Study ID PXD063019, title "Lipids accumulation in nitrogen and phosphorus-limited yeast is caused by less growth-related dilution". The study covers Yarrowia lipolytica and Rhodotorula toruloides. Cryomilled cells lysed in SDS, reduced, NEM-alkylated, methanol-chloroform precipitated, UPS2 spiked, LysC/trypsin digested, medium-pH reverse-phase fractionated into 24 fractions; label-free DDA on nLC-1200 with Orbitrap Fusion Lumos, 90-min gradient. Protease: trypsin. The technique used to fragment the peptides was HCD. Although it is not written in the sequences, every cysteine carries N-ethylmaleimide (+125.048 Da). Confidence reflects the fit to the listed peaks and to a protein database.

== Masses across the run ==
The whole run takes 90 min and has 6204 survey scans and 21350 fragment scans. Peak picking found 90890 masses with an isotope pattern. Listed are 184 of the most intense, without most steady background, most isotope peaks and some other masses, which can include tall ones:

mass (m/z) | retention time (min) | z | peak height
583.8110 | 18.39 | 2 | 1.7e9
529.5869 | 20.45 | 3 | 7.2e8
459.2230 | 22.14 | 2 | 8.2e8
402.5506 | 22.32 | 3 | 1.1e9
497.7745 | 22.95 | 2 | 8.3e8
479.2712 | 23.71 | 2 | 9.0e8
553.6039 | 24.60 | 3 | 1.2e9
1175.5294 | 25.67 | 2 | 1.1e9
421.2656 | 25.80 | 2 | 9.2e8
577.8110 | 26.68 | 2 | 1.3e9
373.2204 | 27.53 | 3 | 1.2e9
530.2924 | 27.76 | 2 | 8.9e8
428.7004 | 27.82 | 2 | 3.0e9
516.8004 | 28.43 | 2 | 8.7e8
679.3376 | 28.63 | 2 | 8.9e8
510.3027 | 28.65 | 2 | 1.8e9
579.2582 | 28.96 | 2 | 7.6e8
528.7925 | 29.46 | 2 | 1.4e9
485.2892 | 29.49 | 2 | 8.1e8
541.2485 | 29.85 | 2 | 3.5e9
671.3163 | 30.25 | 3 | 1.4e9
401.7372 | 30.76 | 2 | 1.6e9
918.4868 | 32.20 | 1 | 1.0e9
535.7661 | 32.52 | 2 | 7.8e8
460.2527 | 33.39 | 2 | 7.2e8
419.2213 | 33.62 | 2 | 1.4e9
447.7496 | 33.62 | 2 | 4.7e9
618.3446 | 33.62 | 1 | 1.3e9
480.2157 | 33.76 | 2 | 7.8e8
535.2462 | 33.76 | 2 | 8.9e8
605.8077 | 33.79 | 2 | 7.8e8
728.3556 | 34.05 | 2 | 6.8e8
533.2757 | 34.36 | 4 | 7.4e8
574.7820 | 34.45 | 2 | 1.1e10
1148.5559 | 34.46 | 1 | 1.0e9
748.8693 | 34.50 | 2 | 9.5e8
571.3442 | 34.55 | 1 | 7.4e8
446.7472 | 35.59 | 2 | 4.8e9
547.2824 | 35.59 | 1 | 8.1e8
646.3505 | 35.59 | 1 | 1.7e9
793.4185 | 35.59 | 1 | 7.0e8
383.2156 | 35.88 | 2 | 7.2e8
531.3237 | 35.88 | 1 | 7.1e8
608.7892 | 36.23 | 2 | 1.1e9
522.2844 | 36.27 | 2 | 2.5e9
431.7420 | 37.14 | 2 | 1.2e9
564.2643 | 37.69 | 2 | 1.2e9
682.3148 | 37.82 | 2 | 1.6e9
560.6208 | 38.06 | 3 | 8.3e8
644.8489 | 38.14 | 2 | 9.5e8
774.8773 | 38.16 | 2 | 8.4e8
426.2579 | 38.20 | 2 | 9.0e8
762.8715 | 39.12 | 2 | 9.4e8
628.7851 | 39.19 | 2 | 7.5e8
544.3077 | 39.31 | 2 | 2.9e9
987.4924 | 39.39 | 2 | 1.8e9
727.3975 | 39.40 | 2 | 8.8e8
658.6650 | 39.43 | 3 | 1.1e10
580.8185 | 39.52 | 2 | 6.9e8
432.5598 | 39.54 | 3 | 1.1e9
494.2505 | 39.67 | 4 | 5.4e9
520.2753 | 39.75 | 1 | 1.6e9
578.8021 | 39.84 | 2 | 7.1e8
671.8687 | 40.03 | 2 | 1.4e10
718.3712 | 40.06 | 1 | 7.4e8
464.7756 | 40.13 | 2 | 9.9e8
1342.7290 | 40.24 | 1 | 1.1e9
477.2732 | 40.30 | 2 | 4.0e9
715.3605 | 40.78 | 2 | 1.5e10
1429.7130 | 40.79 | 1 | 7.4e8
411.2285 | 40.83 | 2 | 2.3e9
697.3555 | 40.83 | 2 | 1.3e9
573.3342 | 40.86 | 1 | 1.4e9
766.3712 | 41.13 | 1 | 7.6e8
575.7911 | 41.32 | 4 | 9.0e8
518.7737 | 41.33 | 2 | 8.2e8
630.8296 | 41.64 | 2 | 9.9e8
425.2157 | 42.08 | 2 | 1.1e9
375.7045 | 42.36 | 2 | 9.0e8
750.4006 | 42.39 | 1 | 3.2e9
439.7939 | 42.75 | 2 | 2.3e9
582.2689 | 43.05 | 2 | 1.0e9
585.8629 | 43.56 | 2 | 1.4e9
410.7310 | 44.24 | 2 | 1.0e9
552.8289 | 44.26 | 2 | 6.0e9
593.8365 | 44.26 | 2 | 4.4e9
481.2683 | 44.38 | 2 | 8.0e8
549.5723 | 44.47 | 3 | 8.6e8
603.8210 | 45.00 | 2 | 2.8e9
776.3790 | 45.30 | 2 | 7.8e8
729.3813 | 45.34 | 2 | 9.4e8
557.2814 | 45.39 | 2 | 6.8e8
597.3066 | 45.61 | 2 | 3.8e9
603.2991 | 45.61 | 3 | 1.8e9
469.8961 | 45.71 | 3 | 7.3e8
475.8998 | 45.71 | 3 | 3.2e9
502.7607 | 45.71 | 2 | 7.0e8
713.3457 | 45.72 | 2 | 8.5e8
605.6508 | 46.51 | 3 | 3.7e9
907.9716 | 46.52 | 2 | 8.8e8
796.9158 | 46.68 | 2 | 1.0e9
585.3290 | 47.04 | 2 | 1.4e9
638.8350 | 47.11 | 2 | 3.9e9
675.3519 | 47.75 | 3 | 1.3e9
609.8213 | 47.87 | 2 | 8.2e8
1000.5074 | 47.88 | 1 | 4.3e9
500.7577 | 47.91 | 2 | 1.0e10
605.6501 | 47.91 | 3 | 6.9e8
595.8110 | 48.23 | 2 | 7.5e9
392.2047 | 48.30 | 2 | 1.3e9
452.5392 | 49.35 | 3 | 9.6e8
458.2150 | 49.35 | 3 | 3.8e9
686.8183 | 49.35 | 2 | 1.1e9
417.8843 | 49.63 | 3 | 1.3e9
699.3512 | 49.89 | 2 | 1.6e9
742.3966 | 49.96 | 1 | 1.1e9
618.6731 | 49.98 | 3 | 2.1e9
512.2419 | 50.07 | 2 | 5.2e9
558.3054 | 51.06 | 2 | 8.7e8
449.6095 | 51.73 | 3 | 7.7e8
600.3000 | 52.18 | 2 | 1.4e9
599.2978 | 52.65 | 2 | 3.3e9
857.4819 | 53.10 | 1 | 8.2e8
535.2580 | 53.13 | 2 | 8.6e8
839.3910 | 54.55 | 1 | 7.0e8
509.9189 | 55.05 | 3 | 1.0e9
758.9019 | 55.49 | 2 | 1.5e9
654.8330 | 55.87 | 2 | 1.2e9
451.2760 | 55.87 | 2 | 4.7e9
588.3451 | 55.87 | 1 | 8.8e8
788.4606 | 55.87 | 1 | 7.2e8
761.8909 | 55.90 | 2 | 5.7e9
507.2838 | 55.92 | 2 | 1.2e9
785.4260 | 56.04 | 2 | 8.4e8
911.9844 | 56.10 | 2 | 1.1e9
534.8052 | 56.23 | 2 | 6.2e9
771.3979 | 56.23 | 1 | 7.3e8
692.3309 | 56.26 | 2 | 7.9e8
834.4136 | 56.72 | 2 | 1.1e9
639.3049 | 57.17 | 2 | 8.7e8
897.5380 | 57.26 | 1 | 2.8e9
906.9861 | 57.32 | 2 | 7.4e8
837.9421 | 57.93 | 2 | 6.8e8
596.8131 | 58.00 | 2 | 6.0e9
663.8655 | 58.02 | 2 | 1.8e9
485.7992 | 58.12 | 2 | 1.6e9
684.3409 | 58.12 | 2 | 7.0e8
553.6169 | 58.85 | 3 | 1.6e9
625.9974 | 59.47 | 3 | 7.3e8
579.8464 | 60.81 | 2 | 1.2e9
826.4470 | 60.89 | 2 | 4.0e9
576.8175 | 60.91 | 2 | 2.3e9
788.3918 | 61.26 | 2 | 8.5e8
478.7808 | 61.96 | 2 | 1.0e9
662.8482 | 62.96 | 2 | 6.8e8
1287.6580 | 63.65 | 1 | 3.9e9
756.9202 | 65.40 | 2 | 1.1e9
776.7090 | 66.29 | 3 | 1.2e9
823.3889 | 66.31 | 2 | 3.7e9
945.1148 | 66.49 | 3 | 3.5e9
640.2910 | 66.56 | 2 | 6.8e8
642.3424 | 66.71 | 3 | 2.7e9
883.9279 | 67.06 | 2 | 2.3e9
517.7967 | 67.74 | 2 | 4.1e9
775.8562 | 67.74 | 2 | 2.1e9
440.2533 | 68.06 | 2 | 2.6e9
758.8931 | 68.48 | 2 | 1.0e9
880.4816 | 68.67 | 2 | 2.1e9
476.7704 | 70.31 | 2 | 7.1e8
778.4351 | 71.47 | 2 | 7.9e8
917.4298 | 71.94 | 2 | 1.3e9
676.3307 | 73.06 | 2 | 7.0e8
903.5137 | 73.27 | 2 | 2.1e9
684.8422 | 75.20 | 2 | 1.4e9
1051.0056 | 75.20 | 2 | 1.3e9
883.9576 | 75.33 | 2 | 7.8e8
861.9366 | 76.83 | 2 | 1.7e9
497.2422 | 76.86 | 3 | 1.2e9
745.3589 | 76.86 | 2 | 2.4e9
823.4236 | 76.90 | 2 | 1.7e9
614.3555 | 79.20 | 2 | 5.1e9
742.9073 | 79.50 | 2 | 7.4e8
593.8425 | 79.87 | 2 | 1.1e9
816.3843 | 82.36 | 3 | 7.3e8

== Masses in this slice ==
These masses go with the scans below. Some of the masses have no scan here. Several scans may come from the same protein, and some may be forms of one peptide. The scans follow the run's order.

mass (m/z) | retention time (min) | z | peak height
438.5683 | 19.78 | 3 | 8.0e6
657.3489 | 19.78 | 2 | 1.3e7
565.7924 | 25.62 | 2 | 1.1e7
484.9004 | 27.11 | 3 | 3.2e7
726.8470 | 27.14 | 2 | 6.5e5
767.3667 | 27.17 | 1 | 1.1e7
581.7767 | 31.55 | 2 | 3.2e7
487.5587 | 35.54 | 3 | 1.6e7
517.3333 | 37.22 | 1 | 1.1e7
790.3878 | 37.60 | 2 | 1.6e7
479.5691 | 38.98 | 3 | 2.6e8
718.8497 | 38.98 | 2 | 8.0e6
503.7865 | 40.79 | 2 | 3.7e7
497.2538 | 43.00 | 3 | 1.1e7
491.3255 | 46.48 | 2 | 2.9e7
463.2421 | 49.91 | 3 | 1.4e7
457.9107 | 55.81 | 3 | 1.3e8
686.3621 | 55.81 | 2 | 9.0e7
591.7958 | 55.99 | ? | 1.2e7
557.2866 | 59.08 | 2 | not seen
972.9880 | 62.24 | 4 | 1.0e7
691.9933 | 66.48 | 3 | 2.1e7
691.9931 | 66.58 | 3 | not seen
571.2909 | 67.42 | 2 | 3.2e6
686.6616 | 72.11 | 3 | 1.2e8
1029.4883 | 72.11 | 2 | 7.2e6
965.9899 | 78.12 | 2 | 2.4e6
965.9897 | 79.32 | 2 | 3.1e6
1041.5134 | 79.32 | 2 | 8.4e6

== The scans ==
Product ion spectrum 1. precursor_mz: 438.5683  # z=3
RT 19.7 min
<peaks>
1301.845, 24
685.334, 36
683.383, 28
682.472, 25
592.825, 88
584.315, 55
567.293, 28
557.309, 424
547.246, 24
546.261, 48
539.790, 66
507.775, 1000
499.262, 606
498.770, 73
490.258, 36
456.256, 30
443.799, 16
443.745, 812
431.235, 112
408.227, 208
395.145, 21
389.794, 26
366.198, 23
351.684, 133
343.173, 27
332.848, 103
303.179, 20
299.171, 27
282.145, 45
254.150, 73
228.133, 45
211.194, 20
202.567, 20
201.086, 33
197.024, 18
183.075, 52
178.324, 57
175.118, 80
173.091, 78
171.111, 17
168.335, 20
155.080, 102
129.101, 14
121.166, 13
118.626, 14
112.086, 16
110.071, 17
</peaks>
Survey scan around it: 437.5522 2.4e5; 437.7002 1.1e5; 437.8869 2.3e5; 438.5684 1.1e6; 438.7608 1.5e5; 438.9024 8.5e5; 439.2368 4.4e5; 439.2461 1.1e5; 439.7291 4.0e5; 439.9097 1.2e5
Candidate: EAVQAIRDQQR (confidence 99%)
Fragment matches:
507.775,y8++
443.745,y7++
499.262,y8-NH3++
557.309,y9++
408.227,y6++
351.684,y5++
431.235,y3
592.825,y10++
175.118,y1
173.091,a2
498.770,y8-H2O++
584.315,y10-NH3++
183.075,b2-H2O
546.261,y4
228.133,internal VQ
282.145,b3-H2O
685.334,y5-NH3
201.086,b2
456.256,internal AIRD
343.173,y5-NH3++
299.171,internal AVQ
303.179,y2
171.111,internal AV
112.086,R-NH3 immonium

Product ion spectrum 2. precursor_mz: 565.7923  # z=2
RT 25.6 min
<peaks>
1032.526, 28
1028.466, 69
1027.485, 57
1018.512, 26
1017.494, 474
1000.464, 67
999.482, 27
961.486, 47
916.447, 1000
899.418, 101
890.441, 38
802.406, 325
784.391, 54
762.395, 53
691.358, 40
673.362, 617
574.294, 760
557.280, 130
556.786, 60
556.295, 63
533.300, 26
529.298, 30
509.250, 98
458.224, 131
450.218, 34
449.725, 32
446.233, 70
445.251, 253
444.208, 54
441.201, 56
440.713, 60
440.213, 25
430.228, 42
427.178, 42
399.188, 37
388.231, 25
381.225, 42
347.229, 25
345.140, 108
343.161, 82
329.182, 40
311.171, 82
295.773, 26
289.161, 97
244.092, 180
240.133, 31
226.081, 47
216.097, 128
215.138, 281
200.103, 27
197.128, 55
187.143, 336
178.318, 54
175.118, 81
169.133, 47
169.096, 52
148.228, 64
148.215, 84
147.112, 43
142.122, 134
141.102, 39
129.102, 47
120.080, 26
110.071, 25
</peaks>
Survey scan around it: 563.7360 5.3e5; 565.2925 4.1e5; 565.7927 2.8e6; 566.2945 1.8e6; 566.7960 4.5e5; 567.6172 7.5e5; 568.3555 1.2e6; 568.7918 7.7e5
Candidate: ITNEVQ(deam)GVNR (confidence 99%)
Fragment matches:
916.447,y8
574.294,y5
673.362,y6
1017.494,y9
187.143,a2
802.406,y7
215.138,b2
445.251,y4
244.092,internal NE
458.224,b4
557.280,prec-NH3++
216.097,internal TN
345.140,internal TNE
899.418,y8-NH3
509.250,y9++
289.161,y2
311.171,b3-H2O
343.161,internal NEV
175.118,y1
1000.464,y9-NH3
556.786,prec-H2O++
441.201,b4-NH3
197.128,b2-H2O
784.391,y7-H2O
444.208,internal TNEV
226.081,internal NE-H2O
430.228,a4
329.182,b3
450.218,y8-NH3++
449.725,y8-H2O++
999.482,y9-H2O
388.231,y3
440.213,b4-H2O

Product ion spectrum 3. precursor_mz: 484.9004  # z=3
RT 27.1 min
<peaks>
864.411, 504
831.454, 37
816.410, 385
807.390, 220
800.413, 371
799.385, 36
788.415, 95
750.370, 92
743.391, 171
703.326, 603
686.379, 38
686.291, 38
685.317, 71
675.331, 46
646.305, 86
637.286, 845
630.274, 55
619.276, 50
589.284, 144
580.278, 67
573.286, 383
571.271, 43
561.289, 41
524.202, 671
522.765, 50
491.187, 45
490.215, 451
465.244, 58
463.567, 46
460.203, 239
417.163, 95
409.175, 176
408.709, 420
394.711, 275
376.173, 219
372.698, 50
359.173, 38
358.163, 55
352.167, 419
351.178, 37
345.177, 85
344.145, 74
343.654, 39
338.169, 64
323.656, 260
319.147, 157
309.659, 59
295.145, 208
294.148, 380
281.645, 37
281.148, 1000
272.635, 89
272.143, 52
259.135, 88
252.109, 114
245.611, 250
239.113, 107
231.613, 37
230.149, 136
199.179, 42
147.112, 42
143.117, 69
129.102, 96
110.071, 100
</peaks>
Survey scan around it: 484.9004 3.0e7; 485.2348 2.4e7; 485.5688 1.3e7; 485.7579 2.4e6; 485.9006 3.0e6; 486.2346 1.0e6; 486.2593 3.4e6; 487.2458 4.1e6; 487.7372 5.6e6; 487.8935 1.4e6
Candidate: THHNVGGLLDDM(ox)K (confidence 99%)
Fragment matches:
637.286,y5
524.202,y4
703.326,b7
864.411,y8
490.215,b4
408.709,b8++
352.167,b7++
816.410,b8
573.286,y5-CH4SO
294.148,y2
800.413,y8-CH4SO
323.656,b6++
245.611,b4++
460.203,y4-CH4SO
807.390,y7
376.173,b3
295.145,b5++
409.175,y3
743.391,y7-CH4SO
319.147,y5++
589.284,b5
230.149,y2-CH4SO
252.109,internal HN
239.113,b2
110.071,H immonium
129.102,y1-H2O
788.415,a8
750.370,y6
646.305,b6
345.177,y3-CH4SO
344.145,internal LDD
685.317,b7-H2O
580.278,b11++
358.163,b3-H2O
619.276,y5-H2O
522.765,b10++
463.567,prec-CH4SO+++
675.331,a7
571.271,b5-H2O
147.112,y1
561.289,a5
343.654,b7-NH3++
351.178,internal HNV
799.385,b8-NH3

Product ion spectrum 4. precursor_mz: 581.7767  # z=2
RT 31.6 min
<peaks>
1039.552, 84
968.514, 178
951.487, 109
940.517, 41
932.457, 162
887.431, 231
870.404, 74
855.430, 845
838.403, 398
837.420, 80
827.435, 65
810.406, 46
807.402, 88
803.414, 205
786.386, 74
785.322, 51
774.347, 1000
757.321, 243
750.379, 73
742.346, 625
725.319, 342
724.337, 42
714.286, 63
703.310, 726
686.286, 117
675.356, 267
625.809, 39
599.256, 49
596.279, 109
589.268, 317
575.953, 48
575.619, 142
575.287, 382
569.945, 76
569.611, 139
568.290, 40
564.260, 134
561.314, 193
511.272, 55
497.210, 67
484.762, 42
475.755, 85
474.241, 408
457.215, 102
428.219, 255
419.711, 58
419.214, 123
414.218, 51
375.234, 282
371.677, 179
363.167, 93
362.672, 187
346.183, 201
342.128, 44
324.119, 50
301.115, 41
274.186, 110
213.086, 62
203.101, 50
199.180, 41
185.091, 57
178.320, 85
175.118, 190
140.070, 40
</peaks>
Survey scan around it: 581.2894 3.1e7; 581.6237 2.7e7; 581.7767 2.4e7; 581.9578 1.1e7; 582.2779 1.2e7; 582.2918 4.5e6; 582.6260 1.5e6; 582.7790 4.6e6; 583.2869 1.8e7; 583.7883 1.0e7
Candidate: ETEQNWTVR (confidence 99%)
Fragment matches:
375.234,y3
675.356,y5
803.414,y6
561.314,y4
175.118,y1
932.457,y7
274.186,y2
786.386,y6-NH3
213.086,b2-H2O
203.101,a2
342.128,b3-H2O

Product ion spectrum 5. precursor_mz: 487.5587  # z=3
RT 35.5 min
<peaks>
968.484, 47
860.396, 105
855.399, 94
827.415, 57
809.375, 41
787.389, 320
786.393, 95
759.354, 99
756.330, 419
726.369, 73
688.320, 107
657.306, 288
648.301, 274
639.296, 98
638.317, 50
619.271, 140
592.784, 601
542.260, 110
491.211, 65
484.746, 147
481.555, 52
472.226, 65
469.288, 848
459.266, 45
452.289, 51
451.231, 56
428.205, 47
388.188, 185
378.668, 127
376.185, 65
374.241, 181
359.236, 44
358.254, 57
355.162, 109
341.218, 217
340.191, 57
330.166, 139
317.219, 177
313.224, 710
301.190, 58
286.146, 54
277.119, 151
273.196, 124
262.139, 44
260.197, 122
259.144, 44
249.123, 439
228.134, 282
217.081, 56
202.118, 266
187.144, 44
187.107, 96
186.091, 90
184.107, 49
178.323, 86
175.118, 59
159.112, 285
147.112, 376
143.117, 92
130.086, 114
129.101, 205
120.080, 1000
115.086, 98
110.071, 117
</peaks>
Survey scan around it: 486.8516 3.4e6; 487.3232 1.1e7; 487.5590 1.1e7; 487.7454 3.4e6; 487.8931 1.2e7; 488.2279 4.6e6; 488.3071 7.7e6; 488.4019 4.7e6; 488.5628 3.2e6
Candidate: FETDLVHQDNDK (confidence 99%)
Fragment matches:
120.080,F immonium
592.784,y10++
249.123,a2
756.330,y6
147.112,y1
657.306,y11++
648.301,y11-H2O++
129.101,y1-H2O
277.119,b2
484.746,y8++
619.271,y5
330.166,internal TDL
378.668,y6++
110.071,H immonium
130.086,y1-NH3
542.260,y9++
855.399,y7
376.185,y3
491.211,y4
217.081,internal TD
481.555,prec-H2O+++
428.205,y7++
968.484,y8
262.139,y2

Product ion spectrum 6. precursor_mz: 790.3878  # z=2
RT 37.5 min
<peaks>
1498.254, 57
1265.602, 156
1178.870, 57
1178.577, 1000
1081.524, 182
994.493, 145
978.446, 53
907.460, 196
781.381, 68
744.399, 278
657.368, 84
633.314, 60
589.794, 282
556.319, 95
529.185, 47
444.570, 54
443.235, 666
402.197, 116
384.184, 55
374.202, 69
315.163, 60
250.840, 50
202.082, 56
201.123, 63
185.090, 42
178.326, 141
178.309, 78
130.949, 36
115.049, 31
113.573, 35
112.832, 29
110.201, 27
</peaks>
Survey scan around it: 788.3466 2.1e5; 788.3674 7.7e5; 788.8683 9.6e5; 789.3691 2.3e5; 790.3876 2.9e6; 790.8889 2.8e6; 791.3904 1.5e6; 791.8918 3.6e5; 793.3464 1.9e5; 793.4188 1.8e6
Candidate: LSNSPSSYSTLPNGR (confidence 99%)
Fragment matches:
1178.577,y11
443.235,y4
589.794,y11++
744.399,y7
907.460,y8
1081.524,y10
1265.602,y12
994.493,y9
402.197,b4
556.319,y5
657.368,y6
374.202,a4
781.381,prec-H2O++
201.123,b2
315.163,b3
633.314,y12++
202.082,internal SN
384.184,b4-H2O
185.090,internal SP

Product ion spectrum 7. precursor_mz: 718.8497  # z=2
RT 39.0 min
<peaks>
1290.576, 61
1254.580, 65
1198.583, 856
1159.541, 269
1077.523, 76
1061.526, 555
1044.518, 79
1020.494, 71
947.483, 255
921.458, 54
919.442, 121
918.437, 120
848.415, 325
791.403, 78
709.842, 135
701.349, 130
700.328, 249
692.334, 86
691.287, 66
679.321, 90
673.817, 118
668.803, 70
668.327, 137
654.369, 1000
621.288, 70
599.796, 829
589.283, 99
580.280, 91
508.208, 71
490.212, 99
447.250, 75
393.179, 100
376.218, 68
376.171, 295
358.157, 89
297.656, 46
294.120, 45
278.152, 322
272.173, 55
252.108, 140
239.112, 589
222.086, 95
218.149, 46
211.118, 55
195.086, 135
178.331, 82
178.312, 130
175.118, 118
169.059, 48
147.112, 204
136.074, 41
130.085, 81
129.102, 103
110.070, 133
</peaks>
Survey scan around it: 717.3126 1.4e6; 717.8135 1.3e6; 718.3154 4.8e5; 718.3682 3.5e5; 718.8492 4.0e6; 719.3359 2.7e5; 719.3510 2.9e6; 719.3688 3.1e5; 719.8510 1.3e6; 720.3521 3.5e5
Against scan 3, this peptide measures about 15.99 Da lighter. The peaks in common include that scan's b2, b3, b4, b5, b11++ and y1. Shifted by that mass: that scan's y2 to 278.152, y3 to 393.179, y4 to 508.208, y5 to 621.288, y8 to 848.415.
Candidate: THHNVGGLLDDMK (confidence 99%)
Fragment matches:
1198.583,y11
599.796,y11++
239.112,b2
1061.526,y10
848.415,y8
278.152,y2
376.171,b3
1159.541,b11
947.483,y9
147.112,y1
252.108,internal HN
668.327,y12++
709.842,prec-H2O++
110.070,H immonium
129.102,y1-H2O
393.179,y3
589.283,b5
490.212,b4
580.280,b11++
358.157,b3-H2O
130.085,y1-NH3
1044.518,b10
508.208,y4
621.288,y5
1290.576,b12
211.118,a2

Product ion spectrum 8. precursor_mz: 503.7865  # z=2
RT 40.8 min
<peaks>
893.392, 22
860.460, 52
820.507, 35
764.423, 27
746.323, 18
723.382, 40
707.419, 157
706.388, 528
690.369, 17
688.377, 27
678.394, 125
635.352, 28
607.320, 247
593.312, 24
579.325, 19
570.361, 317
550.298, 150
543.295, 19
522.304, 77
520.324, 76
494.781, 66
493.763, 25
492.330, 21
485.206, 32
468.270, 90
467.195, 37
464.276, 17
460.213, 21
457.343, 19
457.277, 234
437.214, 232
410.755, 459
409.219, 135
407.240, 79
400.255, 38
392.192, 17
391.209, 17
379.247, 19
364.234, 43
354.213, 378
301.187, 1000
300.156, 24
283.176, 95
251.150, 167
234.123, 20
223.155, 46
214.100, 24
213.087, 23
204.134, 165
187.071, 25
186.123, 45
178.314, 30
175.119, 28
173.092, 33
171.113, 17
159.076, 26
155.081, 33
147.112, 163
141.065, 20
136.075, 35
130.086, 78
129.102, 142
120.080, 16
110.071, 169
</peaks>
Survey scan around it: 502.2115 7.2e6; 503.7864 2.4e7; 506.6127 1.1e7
Candidate: ADLHLGVPGK (confidence 99%)
Fragment matches:
301.187,y3
706.388,b7
410.755,y8++
354.213,y7++
570.361,y6
607.320,b6
457.277,y5
437.214,b4
110.071,H immonium
251.150,internal LH
204.134,y2
147.112,y1
707.419,y7
550.298,b5
129.102,y1-H2O
409.219,a4
678.394,a7
283.176,y3-H2O
468.270,y9++
407.240,internal HLGV
130.086,y1-NH3
522.304,a5
494.781,prec-H2O++
860.460,b9
223.155,internal LH-CO
186.123,y2-H2O
364.234,internal LHL
400.255,y4
820.507,y8
155.081,internal PG
688.377,b7-H2O
159.076,a2
187.071,b2
300.156,b3
579.325,a6
171.113,internal LG

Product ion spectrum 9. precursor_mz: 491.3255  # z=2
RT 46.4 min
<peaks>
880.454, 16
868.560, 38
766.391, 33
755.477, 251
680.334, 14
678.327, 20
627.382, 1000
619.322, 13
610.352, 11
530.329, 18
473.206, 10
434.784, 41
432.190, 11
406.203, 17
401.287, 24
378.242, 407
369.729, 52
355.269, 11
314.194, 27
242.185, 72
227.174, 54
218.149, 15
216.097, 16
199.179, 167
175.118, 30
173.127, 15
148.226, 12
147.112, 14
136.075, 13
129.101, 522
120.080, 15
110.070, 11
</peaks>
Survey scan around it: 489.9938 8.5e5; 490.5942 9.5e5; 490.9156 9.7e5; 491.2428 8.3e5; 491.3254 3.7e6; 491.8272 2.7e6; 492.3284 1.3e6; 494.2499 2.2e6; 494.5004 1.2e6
Candidate: LKLIEPLR (confidence 70%) or another sequence or form (confidence 30%)
Fragment matches:
627.382,y5
199.179,internal LI-CO
242.185,b2
227.174,internal LI
434.784,y7++
868.560,y7
175.118,y1
314.194,y5++
355.269,b3
610.352,y5-NH3

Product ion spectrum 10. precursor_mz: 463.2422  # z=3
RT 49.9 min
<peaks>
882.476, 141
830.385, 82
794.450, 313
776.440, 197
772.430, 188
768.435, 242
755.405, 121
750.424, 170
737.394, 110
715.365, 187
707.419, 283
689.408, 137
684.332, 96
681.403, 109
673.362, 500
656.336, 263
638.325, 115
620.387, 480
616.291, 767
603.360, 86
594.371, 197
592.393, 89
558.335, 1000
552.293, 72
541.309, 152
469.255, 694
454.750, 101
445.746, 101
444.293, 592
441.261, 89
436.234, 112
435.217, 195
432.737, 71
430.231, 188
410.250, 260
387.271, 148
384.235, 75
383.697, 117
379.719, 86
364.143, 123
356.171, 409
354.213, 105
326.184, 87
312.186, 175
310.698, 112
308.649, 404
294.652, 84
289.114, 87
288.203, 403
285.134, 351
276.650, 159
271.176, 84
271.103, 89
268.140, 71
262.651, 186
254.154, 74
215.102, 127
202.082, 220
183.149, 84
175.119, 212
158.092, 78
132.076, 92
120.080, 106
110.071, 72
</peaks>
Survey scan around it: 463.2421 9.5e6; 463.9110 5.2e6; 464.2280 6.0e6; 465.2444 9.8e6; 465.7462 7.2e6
Candidate: FHAIM(ox)VDNGVLR (confidence 99%)
Fragment matches:
558.335,y5
616.291,b5
469.255,b4
444.293,y4
673.362,y6
356.171,b3
308.649,b5++
288.203,y2
285.134,b2
656.336,y6-NH3
175.119,y1
772.430,y7
715.365,b6
541.309,y5-NH3
387.271,y3
215.102,internal VD
755.405,y7-NH3
120.080,F immonium
441.261,a4
271.176,y2-NH3
830.385,b7
158.092,y1-NH3
110.071,H immonium
552.293,y10++

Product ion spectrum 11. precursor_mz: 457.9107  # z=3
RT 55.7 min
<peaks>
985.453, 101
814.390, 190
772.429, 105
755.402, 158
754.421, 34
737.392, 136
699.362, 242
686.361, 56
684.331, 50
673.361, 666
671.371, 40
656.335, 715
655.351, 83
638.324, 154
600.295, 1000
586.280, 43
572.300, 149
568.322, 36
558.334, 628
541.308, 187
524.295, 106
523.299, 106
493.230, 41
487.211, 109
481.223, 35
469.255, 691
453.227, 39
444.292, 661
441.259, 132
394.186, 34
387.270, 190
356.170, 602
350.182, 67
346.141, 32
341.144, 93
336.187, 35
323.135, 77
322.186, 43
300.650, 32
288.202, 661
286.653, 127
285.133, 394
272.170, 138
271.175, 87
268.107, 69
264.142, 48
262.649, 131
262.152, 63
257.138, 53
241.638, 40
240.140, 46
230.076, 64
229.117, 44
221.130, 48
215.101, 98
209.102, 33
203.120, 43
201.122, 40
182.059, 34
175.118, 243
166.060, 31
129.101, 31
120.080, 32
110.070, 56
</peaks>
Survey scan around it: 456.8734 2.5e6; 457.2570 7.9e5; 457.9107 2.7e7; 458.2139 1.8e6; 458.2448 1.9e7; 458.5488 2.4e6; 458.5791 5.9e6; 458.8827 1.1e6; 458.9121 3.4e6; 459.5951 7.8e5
Compared with scan 10, this peptide measures about 15.99 Da lighter. Shared peaks include that scan's b4, y1, y2, y3, y4, y5, y6 and y7. Moved by the same mass, divided by the ion's charge: scan 10's b5 to 600.295, b5++ to 300.650, b6 to 699.362, b7 to 814.390.
Candidate: FHAIMVDNGVLR (confidence 99%)
Fragment matches:
600.295,b5
656.335,y6-NH3
469.255,b4
673.361,y6
444.292,y4
288.202,y2
558.334,y5
356.170,b3
285.133,b2
175.118,y1
699.362,b6
387.270,y3
814.390,b7
541.308,y5-NH3
755.402,y7-NH3
572.300,a5
441.259,a4
772.429,y7
985.453,b9
215.101,internal VD
271.175,y2-NH3
655.351,y6-H2O
350.182,b6++
230.076,internal DN
110.070,H immonium
686.361,prec++
257.138,a2
322.186,internal HAI
493.230,b9++
671.371,a6
453.227,internal HAIM
754.421,y7-H2O
209.102,internal HA
346.141,internal MVD
120.080,F immonium
300.650,b5++

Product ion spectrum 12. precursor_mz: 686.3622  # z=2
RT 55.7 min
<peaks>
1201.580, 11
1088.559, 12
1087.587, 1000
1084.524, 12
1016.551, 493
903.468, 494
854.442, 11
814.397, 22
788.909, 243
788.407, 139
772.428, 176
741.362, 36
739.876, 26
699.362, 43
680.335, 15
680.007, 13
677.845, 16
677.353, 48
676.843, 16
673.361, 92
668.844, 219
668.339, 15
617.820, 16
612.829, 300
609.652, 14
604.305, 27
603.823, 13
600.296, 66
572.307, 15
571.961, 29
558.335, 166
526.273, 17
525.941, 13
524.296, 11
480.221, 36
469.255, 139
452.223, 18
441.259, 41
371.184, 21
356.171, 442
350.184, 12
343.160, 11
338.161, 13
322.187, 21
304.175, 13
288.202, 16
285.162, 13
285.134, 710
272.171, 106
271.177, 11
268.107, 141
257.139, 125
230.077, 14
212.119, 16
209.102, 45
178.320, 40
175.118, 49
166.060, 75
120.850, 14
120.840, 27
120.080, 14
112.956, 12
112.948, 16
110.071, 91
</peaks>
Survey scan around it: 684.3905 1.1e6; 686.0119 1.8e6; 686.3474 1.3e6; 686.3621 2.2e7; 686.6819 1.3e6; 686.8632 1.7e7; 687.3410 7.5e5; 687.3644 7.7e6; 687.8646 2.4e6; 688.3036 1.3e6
The same neutral mass as scan 11, in a different charge state and at about the same time. Shared peaks include that scan's b6, b6++, b7, y1, y2, y5, y6 and y7.
Candidate: FHAIMVDNGVLR (confidence 99%)
Fragment matches:
1087.587,y10
285.134,b2
903.468,y8
1016.551,y9
356.171,b3
612.829,y11++
772.428,y7
558.335,y5
469.255,b4
257.139,a2
673.361,y6
110.071,H immonium
600.296,b5
175.118,y1
677.353,prec-H2O++
209.102,internal HA
699.362,b6
441.259,a4
814.397,b7
322.187,internal HAI
677.845,prec-NH3++
288.202,y2
120.080,F immonium
230.077,internal DN
338.161,b3-H2O
603.823,y11-H2O++
1084.524,b10
350.184,b6++
271.177,y2-NH3

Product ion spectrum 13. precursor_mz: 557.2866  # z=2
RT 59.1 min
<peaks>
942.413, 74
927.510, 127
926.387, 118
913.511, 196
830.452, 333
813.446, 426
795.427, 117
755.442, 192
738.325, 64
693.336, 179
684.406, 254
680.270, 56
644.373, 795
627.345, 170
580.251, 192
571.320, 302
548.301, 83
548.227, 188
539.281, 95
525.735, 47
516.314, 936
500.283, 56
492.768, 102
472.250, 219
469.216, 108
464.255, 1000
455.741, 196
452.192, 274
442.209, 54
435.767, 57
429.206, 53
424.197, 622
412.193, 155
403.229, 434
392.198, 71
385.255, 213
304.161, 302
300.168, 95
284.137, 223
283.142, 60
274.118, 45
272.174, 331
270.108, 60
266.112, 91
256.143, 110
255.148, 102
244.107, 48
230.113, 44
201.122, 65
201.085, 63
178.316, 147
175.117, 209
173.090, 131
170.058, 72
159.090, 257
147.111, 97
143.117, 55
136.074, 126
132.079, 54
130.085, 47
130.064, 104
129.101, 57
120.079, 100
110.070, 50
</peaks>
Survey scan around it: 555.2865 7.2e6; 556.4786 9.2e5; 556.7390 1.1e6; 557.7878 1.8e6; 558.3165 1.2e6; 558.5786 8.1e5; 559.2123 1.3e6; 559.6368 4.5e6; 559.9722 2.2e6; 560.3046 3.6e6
Candidate: EGPWQLVER (confidence 99%)
Fragment matches:
464.255,y7++
516.314,y4
644.373,y5
403.229,y3
830.452,y6
304.161,y2
452.192,b4-H2O
159.090,W immonium
284.137,internal PW
175.117,y1
455.741,y7-NH3++
580.251,b5-H2O
693.336,b6-H2O
627.345,y5-NH3
927.510,y7
256.143,internal PW-CO
469.216,internal GPWQ
492.768,y8++
266.112,b3-H2O

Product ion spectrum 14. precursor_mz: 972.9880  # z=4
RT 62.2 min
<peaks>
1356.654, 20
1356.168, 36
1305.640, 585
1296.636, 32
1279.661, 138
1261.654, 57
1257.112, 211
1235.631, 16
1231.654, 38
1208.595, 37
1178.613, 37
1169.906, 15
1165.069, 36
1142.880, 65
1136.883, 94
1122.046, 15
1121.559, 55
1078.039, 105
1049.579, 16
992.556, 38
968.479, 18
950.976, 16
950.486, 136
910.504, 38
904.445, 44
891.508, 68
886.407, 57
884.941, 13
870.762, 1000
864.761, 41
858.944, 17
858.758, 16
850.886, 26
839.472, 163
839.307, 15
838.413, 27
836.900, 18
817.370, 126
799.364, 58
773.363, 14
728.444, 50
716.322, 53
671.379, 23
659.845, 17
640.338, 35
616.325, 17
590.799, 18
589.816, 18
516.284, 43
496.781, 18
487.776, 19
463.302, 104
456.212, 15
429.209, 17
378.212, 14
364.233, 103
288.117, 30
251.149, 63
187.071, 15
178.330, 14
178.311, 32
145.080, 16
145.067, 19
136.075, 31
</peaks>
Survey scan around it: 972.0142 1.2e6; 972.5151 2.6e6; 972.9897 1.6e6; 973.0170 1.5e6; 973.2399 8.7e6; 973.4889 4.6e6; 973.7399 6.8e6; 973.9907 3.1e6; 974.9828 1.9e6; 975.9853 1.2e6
Candidate: LHLVPPAYTGETPPSSSPSTTYLSSSPSHAPAPGSALAR (confidence 99%)
Fragment matches:
870.762,y27+++
1305.640,y27++
1257.112,y26++
839.472,y9
1279.661,b12
1078.039,y22++
463.302,b4
364.233,b3
891.508,b8
1142.880,y35+++
251.149,b2
1261.654,b12-H2O
1121.559,y23++
728.444,b7
904.445,y28+++
516.284,b10-H2O++
992.556,b9
910.504,y10
1231.654,y13
1178.613,b11
1208.595,y25++
1356.168,y28++
1165.069,y24++
640.338,b12++
1296.636,y27-H2O++
136.075,Y immonium
288.117,internal TGE
838.413,y26+++
671.379,y7
487.776,b9-H2O++
496.781,b9++
968.479,prec-H2O++++
589.816,b11++
429.209,internal PPAY
659.845,y14++
858.944,b17-H2O++
616.325,y13++
950.976,b19-H2O++
1049.579,b10
187.071,internal GE
884.941,y18++

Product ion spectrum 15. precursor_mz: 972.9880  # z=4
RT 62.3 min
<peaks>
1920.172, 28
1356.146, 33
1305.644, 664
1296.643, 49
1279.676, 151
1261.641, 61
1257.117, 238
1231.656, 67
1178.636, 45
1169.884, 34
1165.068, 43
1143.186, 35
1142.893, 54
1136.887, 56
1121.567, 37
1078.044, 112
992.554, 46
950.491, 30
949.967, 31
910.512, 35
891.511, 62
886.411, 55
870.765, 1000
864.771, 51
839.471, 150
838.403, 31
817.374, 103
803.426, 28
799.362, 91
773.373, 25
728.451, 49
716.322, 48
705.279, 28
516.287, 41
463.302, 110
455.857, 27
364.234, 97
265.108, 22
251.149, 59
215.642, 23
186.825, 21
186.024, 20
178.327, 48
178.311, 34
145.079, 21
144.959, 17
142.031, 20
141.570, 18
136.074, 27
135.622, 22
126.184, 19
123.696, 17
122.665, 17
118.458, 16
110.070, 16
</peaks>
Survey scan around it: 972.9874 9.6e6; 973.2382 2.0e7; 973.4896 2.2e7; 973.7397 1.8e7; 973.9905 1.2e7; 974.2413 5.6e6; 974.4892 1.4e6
The same precursor as scan 14 and at about the same time. The peaks in common include scan 14's y23++, y24++, y26++, y26+++, y27++, y27+++, y28++ and y35+++.
Candidate: LHLVPPAYTGETPPSSSPSTTYLSSSPSHAPAPGSALAR (confidence 90%)
Fragment matches:
870.765,y27+++
1305.644,y27++
1257.117,y26++
1279.676,b12
839.471,y9
1078.044,y22++
463.302,b4
364.234,b3
1231.656,y13
891.511,b8
1261.641,b12-H2O
251.149,b2
1142.893,y35+++
1296.643,y27-H2O++
728.451,b7
992.554,b9
1178.636,b11
1165.068,y24++
516.287,b10-H2O++
1121.567,y23++
910.512,y10
1356.146,y28++
838.403,y26+++
803.426,y17++
136.074,Y immonium
215.642,y4++
110.070,H immonium

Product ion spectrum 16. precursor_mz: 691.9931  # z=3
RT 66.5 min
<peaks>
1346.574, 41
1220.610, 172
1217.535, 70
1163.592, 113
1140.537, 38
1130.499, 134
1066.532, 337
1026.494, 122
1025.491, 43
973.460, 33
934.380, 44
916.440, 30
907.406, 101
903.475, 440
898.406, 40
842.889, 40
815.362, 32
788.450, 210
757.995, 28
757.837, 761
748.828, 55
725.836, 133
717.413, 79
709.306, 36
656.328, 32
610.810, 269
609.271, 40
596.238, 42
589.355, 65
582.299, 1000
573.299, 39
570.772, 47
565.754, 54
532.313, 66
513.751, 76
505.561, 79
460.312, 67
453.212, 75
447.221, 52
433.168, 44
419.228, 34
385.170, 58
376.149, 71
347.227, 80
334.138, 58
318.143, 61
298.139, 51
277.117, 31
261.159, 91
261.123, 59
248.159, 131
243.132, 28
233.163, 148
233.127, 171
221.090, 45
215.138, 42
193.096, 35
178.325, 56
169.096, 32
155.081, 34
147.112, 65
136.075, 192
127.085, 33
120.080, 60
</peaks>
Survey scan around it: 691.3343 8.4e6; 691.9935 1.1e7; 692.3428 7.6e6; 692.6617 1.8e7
Candidate: LFEGLPAESPVWM(ox)SHSDR (confidence 99%)
Fragment matches:
757.837,y13++
233.163,a2
1130.499,y9
725.836,y13-CH4SO++
907.406,y16++
261.159,b2
1217.535,y10
120.080,F immonium
385.170,internal PAES
334.138,internal FEG
748.828,y13-H2O++
565.754,y9++
447.221,b4
298.139,internal PAE
934.380,y7
1346.574,y11
842.889,y15++
898.406,y16-H2O++
609.271,y10++
709.306,y12++
419.228,a4

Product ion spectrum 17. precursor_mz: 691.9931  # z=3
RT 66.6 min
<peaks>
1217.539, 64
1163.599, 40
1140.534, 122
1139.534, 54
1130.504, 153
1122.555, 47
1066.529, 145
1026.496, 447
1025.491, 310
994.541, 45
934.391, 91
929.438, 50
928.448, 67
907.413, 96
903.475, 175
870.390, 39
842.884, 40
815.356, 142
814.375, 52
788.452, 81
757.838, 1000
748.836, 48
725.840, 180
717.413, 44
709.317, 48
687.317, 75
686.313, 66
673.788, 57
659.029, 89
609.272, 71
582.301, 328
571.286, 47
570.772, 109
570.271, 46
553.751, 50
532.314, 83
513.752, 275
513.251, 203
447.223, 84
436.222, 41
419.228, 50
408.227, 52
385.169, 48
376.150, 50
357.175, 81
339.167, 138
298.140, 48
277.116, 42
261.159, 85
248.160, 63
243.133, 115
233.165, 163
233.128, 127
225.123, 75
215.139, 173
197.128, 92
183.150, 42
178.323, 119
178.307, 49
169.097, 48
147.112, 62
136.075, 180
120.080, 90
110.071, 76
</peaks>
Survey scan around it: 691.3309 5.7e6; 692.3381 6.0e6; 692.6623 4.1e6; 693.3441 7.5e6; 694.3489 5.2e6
Same precursor as scan 16 and at about the same time. The peaks in common include that scan's y7, y9, y10, y10++, y12++, y13++, y15++ and y16++.
Candidate: LFEGLPAESPVWM(ox)SHSDR (confidence 99%)
Fragment matches:
757.838,y13++
725.840,y13-CH4SO++
233.165,a2
1130.504,y9
907.413,y16++
934.391,y7
120.080,F immonium
261.159,b2
447.223,b4
110.071,H immonium
609.272,y10++
686.313,prec-NH3+++
1217.539,y10
673.788,y11++
814.375,y14++
419.228,a4
298.140,internal PAE
385.169,internal PAES
709.317,y12++
748.836,y13-H2O++
842.884,y15++
870.390,y7-CH4SO

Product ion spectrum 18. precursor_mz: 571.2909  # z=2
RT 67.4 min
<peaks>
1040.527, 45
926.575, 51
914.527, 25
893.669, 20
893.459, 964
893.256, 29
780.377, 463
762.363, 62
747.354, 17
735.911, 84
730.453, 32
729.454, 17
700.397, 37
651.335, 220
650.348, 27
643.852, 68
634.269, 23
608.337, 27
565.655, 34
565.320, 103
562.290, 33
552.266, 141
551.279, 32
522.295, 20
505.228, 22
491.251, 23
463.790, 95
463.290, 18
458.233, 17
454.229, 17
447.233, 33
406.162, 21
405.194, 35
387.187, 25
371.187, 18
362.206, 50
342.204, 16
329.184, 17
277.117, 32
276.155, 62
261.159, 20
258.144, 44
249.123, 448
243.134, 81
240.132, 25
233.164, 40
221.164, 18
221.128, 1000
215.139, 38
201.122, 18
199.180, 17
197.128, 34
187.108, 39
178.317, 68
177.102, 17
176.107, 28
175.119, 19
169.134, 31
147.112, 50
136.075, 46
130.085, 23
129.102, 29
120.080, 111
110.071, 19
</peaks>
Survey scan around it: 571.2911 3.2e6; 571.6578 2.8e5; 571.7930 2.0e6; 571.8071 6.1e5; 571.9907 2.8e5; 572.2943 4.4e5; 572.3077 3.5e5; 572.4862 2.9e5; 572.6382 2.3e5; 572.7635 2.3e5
Candidate: TFIEVFEEK (confidence 99%)
Fragment matches:
221.128,a2
893.459,y7
780.377,y6
249.123,b2
651.335,y5
552.266,y4
120.080,F immonium
243.134,internal IE
762.363,y6-H2O
276.155,y2
362.206,b3
147.112,y1
1040.527,y8
258.144,y2-H2O
233.164,internal FI-CO
215.139,internal IE-CO
405.194,y3
562.290,prec-H2O++
447.233,y7++
277.117,internal FE
129.102,y1-H2O
387.187,y3-H2O
130.085,y1-NH3
491.251,b4
505.228,internal EVFE
406.162,internal FEE
261.159,internal FI
342.204,internal IEV

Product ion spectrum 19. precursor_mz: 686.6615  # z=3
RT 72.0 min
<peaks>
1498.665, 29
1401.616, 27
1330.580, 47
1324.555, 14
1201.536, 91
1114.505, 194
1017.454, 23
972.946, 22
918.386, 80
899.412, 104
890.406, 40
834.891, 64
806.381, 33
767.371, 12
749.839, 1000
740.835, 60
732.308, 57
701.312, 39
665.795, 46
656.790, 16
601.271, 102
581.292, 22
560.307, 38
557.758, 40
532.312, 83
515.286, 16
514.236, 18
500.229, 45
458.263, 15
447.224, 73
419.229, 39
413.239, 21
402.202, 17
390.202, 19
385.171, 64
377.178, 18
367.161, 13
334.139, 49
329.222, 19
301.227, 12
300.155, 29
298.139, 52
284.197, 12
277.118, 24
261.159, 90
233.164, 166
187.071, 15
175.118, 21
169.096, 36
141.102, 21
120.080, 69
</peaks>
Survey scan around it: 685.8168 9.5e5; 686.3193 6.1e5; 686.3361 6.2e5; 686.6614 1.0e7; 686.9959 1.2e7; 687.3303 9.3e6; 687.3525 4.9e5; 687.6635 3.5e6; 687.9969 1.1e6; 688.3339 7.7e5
Relative to scan 16, the neutral mass is about 15.99 Da lighter. The peaks in common include that scan's b2 and b4. Moved by the same mass, divided by the ion's charge: that scan's y7 to 918.386, y9 to 1114.505, y9++ to 557.758, y10 to 1201.536, y11 to 1330.580.
Candidate: LFEGLPAESPVWMSHSDR (confidence 99%)
Fragment matches:
749.839,y13++
1114.505,y9
233.164,a2
899.412,y16++
601.271,y5
1201.536,y10
261.159,b2
532.312,a5
918.386,y7
447.224,b4
120.080,F immonium
385.171,internal PAES
834.891,y15++
740.835,y13-H2O++
732.308,y6
298.139,internal PAE
334.139,internal FEG
1330.580,y11
665.795,y11++
500.229,y8-H2O++
890.406,y16-H2O++
557.758,y9++
701.312,y12++
419.229,a4
560.307,b5
169.096,internal PA
806.381,y14++
1498.665,y13
300.155,internal EGL
1401.616,y12
277.118,internal FE
1017.454,y8
581.292,internal PAESPV
972.946,y17++
175.118,y1
141.102,internal PA-CO
390.202,b3
514.236,y4
377.178,y3
656.790,y11-H2O++
187.071,internal EG

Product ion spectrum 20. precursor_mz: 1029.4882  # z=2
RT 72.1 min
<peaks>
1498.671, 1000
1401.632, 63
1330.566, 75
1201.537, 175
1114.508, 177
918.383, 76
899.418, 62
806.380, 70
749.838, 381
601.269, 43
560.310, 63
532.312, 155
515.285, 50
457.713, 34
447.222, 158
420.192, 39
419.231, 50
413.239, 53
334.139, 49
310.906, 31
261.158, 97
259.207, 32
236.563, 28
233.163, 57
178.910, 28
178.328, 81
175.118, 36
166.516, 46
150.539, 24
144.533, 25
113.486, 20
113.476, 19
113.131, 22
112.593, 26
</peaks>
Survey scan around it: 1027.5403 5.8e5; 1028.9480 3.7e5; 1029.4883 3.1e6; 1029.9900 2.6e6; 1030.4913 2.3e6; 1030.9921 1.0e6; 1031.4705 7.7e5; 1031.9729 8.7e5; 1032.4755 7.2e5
Same neutral mass as scan 19, at another charge and at about the same time. The peaks in common include that scan's y9, y10, y11, y12, y13, y13++, y14++ and y16++.
Candidate: LFEGLPAESPVWMSHSDR (confidence 99%)
Fragment matches:
1498.671,y13
749.838,y13++
1114.508,y9
1201.537,y10
447.222,b4
532.312,a5
261.158,b2
918.383,y7
1330.566,y11
806.380,y14++
1401.632,y12
560.310,b5
899.418,y16++
233.163,a2
419.231,a4
334.139,internal FEG
601.269,y5
175.118,y1

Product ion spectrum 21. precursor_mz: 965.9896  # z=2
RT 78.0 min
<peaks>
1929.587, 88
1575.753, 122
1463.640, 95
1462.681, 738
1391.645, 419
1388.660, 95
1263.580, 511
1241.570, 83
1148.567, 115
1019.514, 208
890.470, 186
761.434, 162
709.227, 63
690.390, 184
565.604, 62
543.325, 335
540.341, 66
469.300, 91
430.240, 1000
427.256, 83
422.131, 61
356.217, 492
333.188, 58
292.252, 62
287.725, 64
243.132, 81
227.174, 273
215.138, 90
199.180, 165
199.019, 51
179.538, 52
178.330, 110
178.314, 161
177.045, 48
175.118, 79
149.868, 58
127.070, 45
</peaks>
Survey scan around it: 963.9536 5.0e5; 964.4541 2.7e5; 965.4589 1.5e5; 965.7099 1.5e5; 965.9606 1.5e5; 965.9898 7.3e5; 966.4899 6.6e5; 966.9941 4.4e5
Candidate: LLEIAQDEEEAFLPSAR (confidence 99%)
Fragment matches:
430.240,y4
1462.681,y13
1263.580,y11
356.217,b3
1391.645,y12
543.325,y5
227.174,b2
1019.514,y9
890.470,y8
690.390,y6
199.180,a2
761.434,y7
1575.753,y14
1148.567,y10
1388.660,b12
469.300,b4
215.138,internal LE-CO
1241.570,b11
427.256,internal LEIA
243.132,internal LE
175.118,y1
540.341,b5
333.188,y3

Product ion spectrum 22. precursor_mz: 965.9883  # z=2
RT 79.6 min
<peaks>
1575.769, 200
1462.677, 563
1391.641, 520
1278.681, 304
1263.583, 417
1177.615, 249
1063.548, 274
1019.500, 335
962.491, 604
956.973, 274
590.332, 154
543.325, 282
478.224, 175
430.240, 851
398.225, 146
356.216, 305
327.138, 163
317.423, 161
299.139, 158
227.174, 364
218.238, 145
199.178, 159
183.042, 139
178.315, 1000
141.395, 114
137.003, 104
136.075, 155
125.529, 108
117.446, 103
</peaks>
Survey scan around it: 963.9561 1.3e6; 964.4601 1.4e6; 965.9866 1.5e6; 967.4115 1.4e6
The same precursor as scan 21, but 2 min later. Shared peaks include scan 21's b2, b3, y4, y5, y11, y12, y13 and y14.
Candidate: LLEIAQDEEEAFLPSAR (confidence 99%)
Fragment matches:
430.240,y4
1462.677,y13
1391.641,y12
1263.583,y11
227.174,b2
356.216,b3
543.325,y5
956.973,prec-H2O++
1575.769,y14
199.178,a2

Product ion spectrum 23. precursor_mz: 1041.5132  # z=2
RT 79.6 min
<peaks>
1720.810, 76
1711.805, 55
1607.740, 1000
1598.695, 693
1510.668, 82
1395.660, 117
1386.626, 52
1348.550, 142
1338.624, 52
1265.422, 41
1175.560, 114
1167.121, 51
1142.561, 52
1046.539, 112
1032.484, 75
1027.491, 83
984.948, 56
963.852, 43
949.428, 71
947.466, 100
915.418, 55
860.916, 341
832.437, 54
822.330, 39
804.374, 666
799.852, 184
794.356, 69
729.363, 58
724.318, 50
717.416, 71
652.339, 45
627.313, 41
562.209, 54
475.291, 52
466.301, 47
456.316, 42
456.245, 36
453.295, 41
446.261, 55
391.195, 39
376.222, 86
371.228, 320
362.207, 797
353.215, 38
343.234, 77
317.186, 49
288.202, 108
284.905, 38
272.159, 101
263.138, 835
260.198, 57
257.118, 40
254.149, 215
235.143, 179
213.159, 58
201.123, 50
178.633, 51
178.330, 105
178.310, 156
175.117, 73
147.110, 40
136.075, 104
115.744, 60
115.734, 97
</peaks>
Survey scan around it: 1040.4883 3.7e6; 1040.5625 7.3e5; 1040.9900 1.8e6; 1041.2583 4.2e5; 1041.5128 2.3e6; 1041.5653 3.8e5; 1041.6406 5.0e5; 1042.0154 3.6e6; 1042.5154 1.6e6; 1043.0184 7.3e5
Candidate: VYVLPDGYEVDDASLADIK (confidence 99%)
Fragment matches:
1607.740,y15
263.138,b2
362.207,b3
804.374,y15++
860.916,y16++
254.149,internal ASL-H2O
235.143,a2
1395.660,y13
1175.560,y11
1046.539,y10
136.075,Y immonium
272.159,internal ASL
947.466,y9
376.222,internal YVL
1510.668,y14
1720.810,y16
717.416,y7
213.159,internal VL
260.198,y2
446.261,y4
832.437,y8
562.209,internal PDGYE
475.291,b4
1338.624,y12
201.123,internal SL
147.110,y1

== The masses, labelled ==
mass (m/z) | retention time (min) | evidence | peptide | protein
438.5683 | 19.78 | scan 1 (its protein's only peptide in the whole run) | EAVQAIRDQQR | Spb1 C-terminal domain-domain containing protein (A0A2T0AAY0) (rests on one peptide)
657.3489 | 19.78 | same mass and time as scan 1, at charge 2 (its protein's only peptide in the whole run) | EAVQAIRDQQR | Spb1 C-terminal domain-domain containing protein (A0A2T0AAY0) (rests on one peptide)
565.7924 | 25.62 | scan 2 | ITNEVQ(deam)GVNR | GMP synthase [glutamine-hydrolyzing] (A0A2T0A4T3)
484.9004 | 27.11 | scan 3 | THHNVGGLLDDM(ox)K | GMP synthase [glutamine-hydrolyzing] (A0A2T0A4T3)
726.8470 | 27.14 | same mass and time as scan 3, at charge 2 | THHNVGGLLDDM(ox)K | GMP synthase [glutamine-hydrolyzing] (A0A2T0A4T3)
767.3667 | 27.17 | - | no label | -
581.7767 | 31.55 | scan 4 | ETEQNWTVR | BY PROTMAP: gi|647397490|emb|CDR40527.1| RHTO0S05e04566g1_1 [Rhodosporidium toruloides] (A0A0K3CK21)
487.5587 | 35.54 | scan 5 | FETDLVHQDNDK | BY PROTMAP: gi|647397490|emb|CDR40527.1| RHTO0S05e04566g1_1 [Rhodosporidium toruloides] (A0A0K3CK21)
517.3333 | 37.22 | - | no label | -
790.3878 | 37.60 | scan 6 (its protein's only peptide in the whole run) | LSNSPSSYSTLPNGR | Uncharacterized protein (A0A0K3CE23) (rests on one peptide)
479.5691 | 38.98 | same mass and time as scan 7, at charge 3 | THHNVGGLLDDMK | GMP synthase [glutamine-hydrolyzing] (A0A2T0A4T3)
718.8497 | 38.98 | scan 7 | THHNVGGLLDDMK | GMP synthase [glutamine-hydrolyzing] (A0A2T0A4T3)
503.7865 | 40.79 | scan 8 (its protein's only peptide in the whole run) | ADLHLGVPGK | BY PROTMAP: gi|472584722|gb|EMS22308.1| ab-hydrolase associated lipase [Rhodosporidium toruloides NP11] gi|647399171|emb|CDR43690.1| RHTO0S08e04478g1_1 [Rhodosporidium toruloides] (A0A0K3CEP1) (rests on one peptide)
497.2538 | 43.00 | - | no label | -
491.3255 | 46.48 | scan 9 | LKLIEPLR (uncertain) | GMP synthase [glutamine-hydrolyzing] (A0A2T0A4T3), if the peptide is right
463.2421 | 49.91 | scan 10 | FHAIM(ox)VDNGVLR | GMP synthase [glutamine-hydrolyzing] (A0A2T0A4T3)
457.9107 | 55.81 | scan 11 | FHAIMVDNGVLR | GMP synthase [glutamine-hydrolyzing] (A0A2T0A4T3)
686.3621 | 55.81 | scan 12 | FHAIMVDNGVLR | GMP synthase [glutamine-hydrolyzing] (A0A2T0A4T3)
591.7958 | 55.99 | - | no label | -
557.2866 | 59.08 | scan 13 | EGPWQLVER | BY PROTMAP: gi|647397490|emb|CDR40527.1| RHTO0S05e04566g1_1 [Rhodosporidium toruloides] (A0A0K3CK21)
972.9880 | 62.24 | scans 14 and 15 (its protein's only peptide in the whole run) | LHLVPPAYTGETPPSSSPSTTYLSSSPSHAPAPGSALAR | RHTO0S13e01706g1_1 (A0A061BBR4) (rests on one peptide)
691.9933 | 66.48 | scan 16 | LFEGLPAESPVWM(ox)SHSDR | GMP synthase [glutamine-hydrolyzing] (A0A2T0A4T3)
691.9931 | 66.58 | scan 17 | LFEGLPAESPVWM(ox)SHSDR | GMP synthase [glutamine-hydrolyzing] (A0A2T0A4T3)
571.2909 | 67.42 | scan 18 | TFIEVFEEK | GMP synthase [glutamine-hydrolyzing] (A0A2T0A4T3)
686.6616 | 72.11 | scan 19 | LFEGLPAESPVWMSHSDR | GMP synthase [glutamine-hydrolyzing] (A0A2T0A4T3)
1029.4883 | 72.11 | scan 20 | LFEGLPAESPVWMSHSDR | GMP synthase [glutamine-hydrolyzing] (A0A2T0A4T3)
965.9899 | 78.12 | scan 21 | LLEIAQDEEEAFLPSAR | BY PROTMAP: gi|647397490|emb|CDR40527.1| RHTO0S05e04566g1_1 [Rhodosporidium toruloides] (A0A0K3CK21)
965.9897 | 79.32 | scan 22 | LLEIAQDEEEAFLPSAR | BY PROTMAP: gi|647397490|emb|CDR40527.1| RHTO0S05e04566g1_1 [Rhodosporidium toruloides] (A0A0K3CK21)
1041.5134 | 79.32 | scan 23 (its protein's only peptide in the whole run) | VYVLPDGYEVDDASLADIK | Spindle pole body protein (A0A2T0ABF9) (rests on one peptide)

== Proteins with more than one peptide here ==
- Scans 2, 3, 7, 10, 11, 12, 16, 17, 18, 19 and 20: 5 peptides of GMP synthase [glutamine-hydrolyzing] (AAT19DRAFT_15756, A0A2T0A4T3). These scans cover residues 152-169, 279-290, 338-346, 391-403 and 534-543 of its 559 residues. Scan 9 may belong here too.
- Scans 4, 5, 13, 21 and 22: 4 peptides of BY PROTMAP: gi|647397490|emb|CDR40527.1| RHTO0S05e04566g1_1 [Rhodosporidium toruloides] (FGENESH: predicted gene_6.354, A0A0K3CK21). These scans cover residues 6-17, 144-152, 366-374 and 735-751 of its 1106 residues.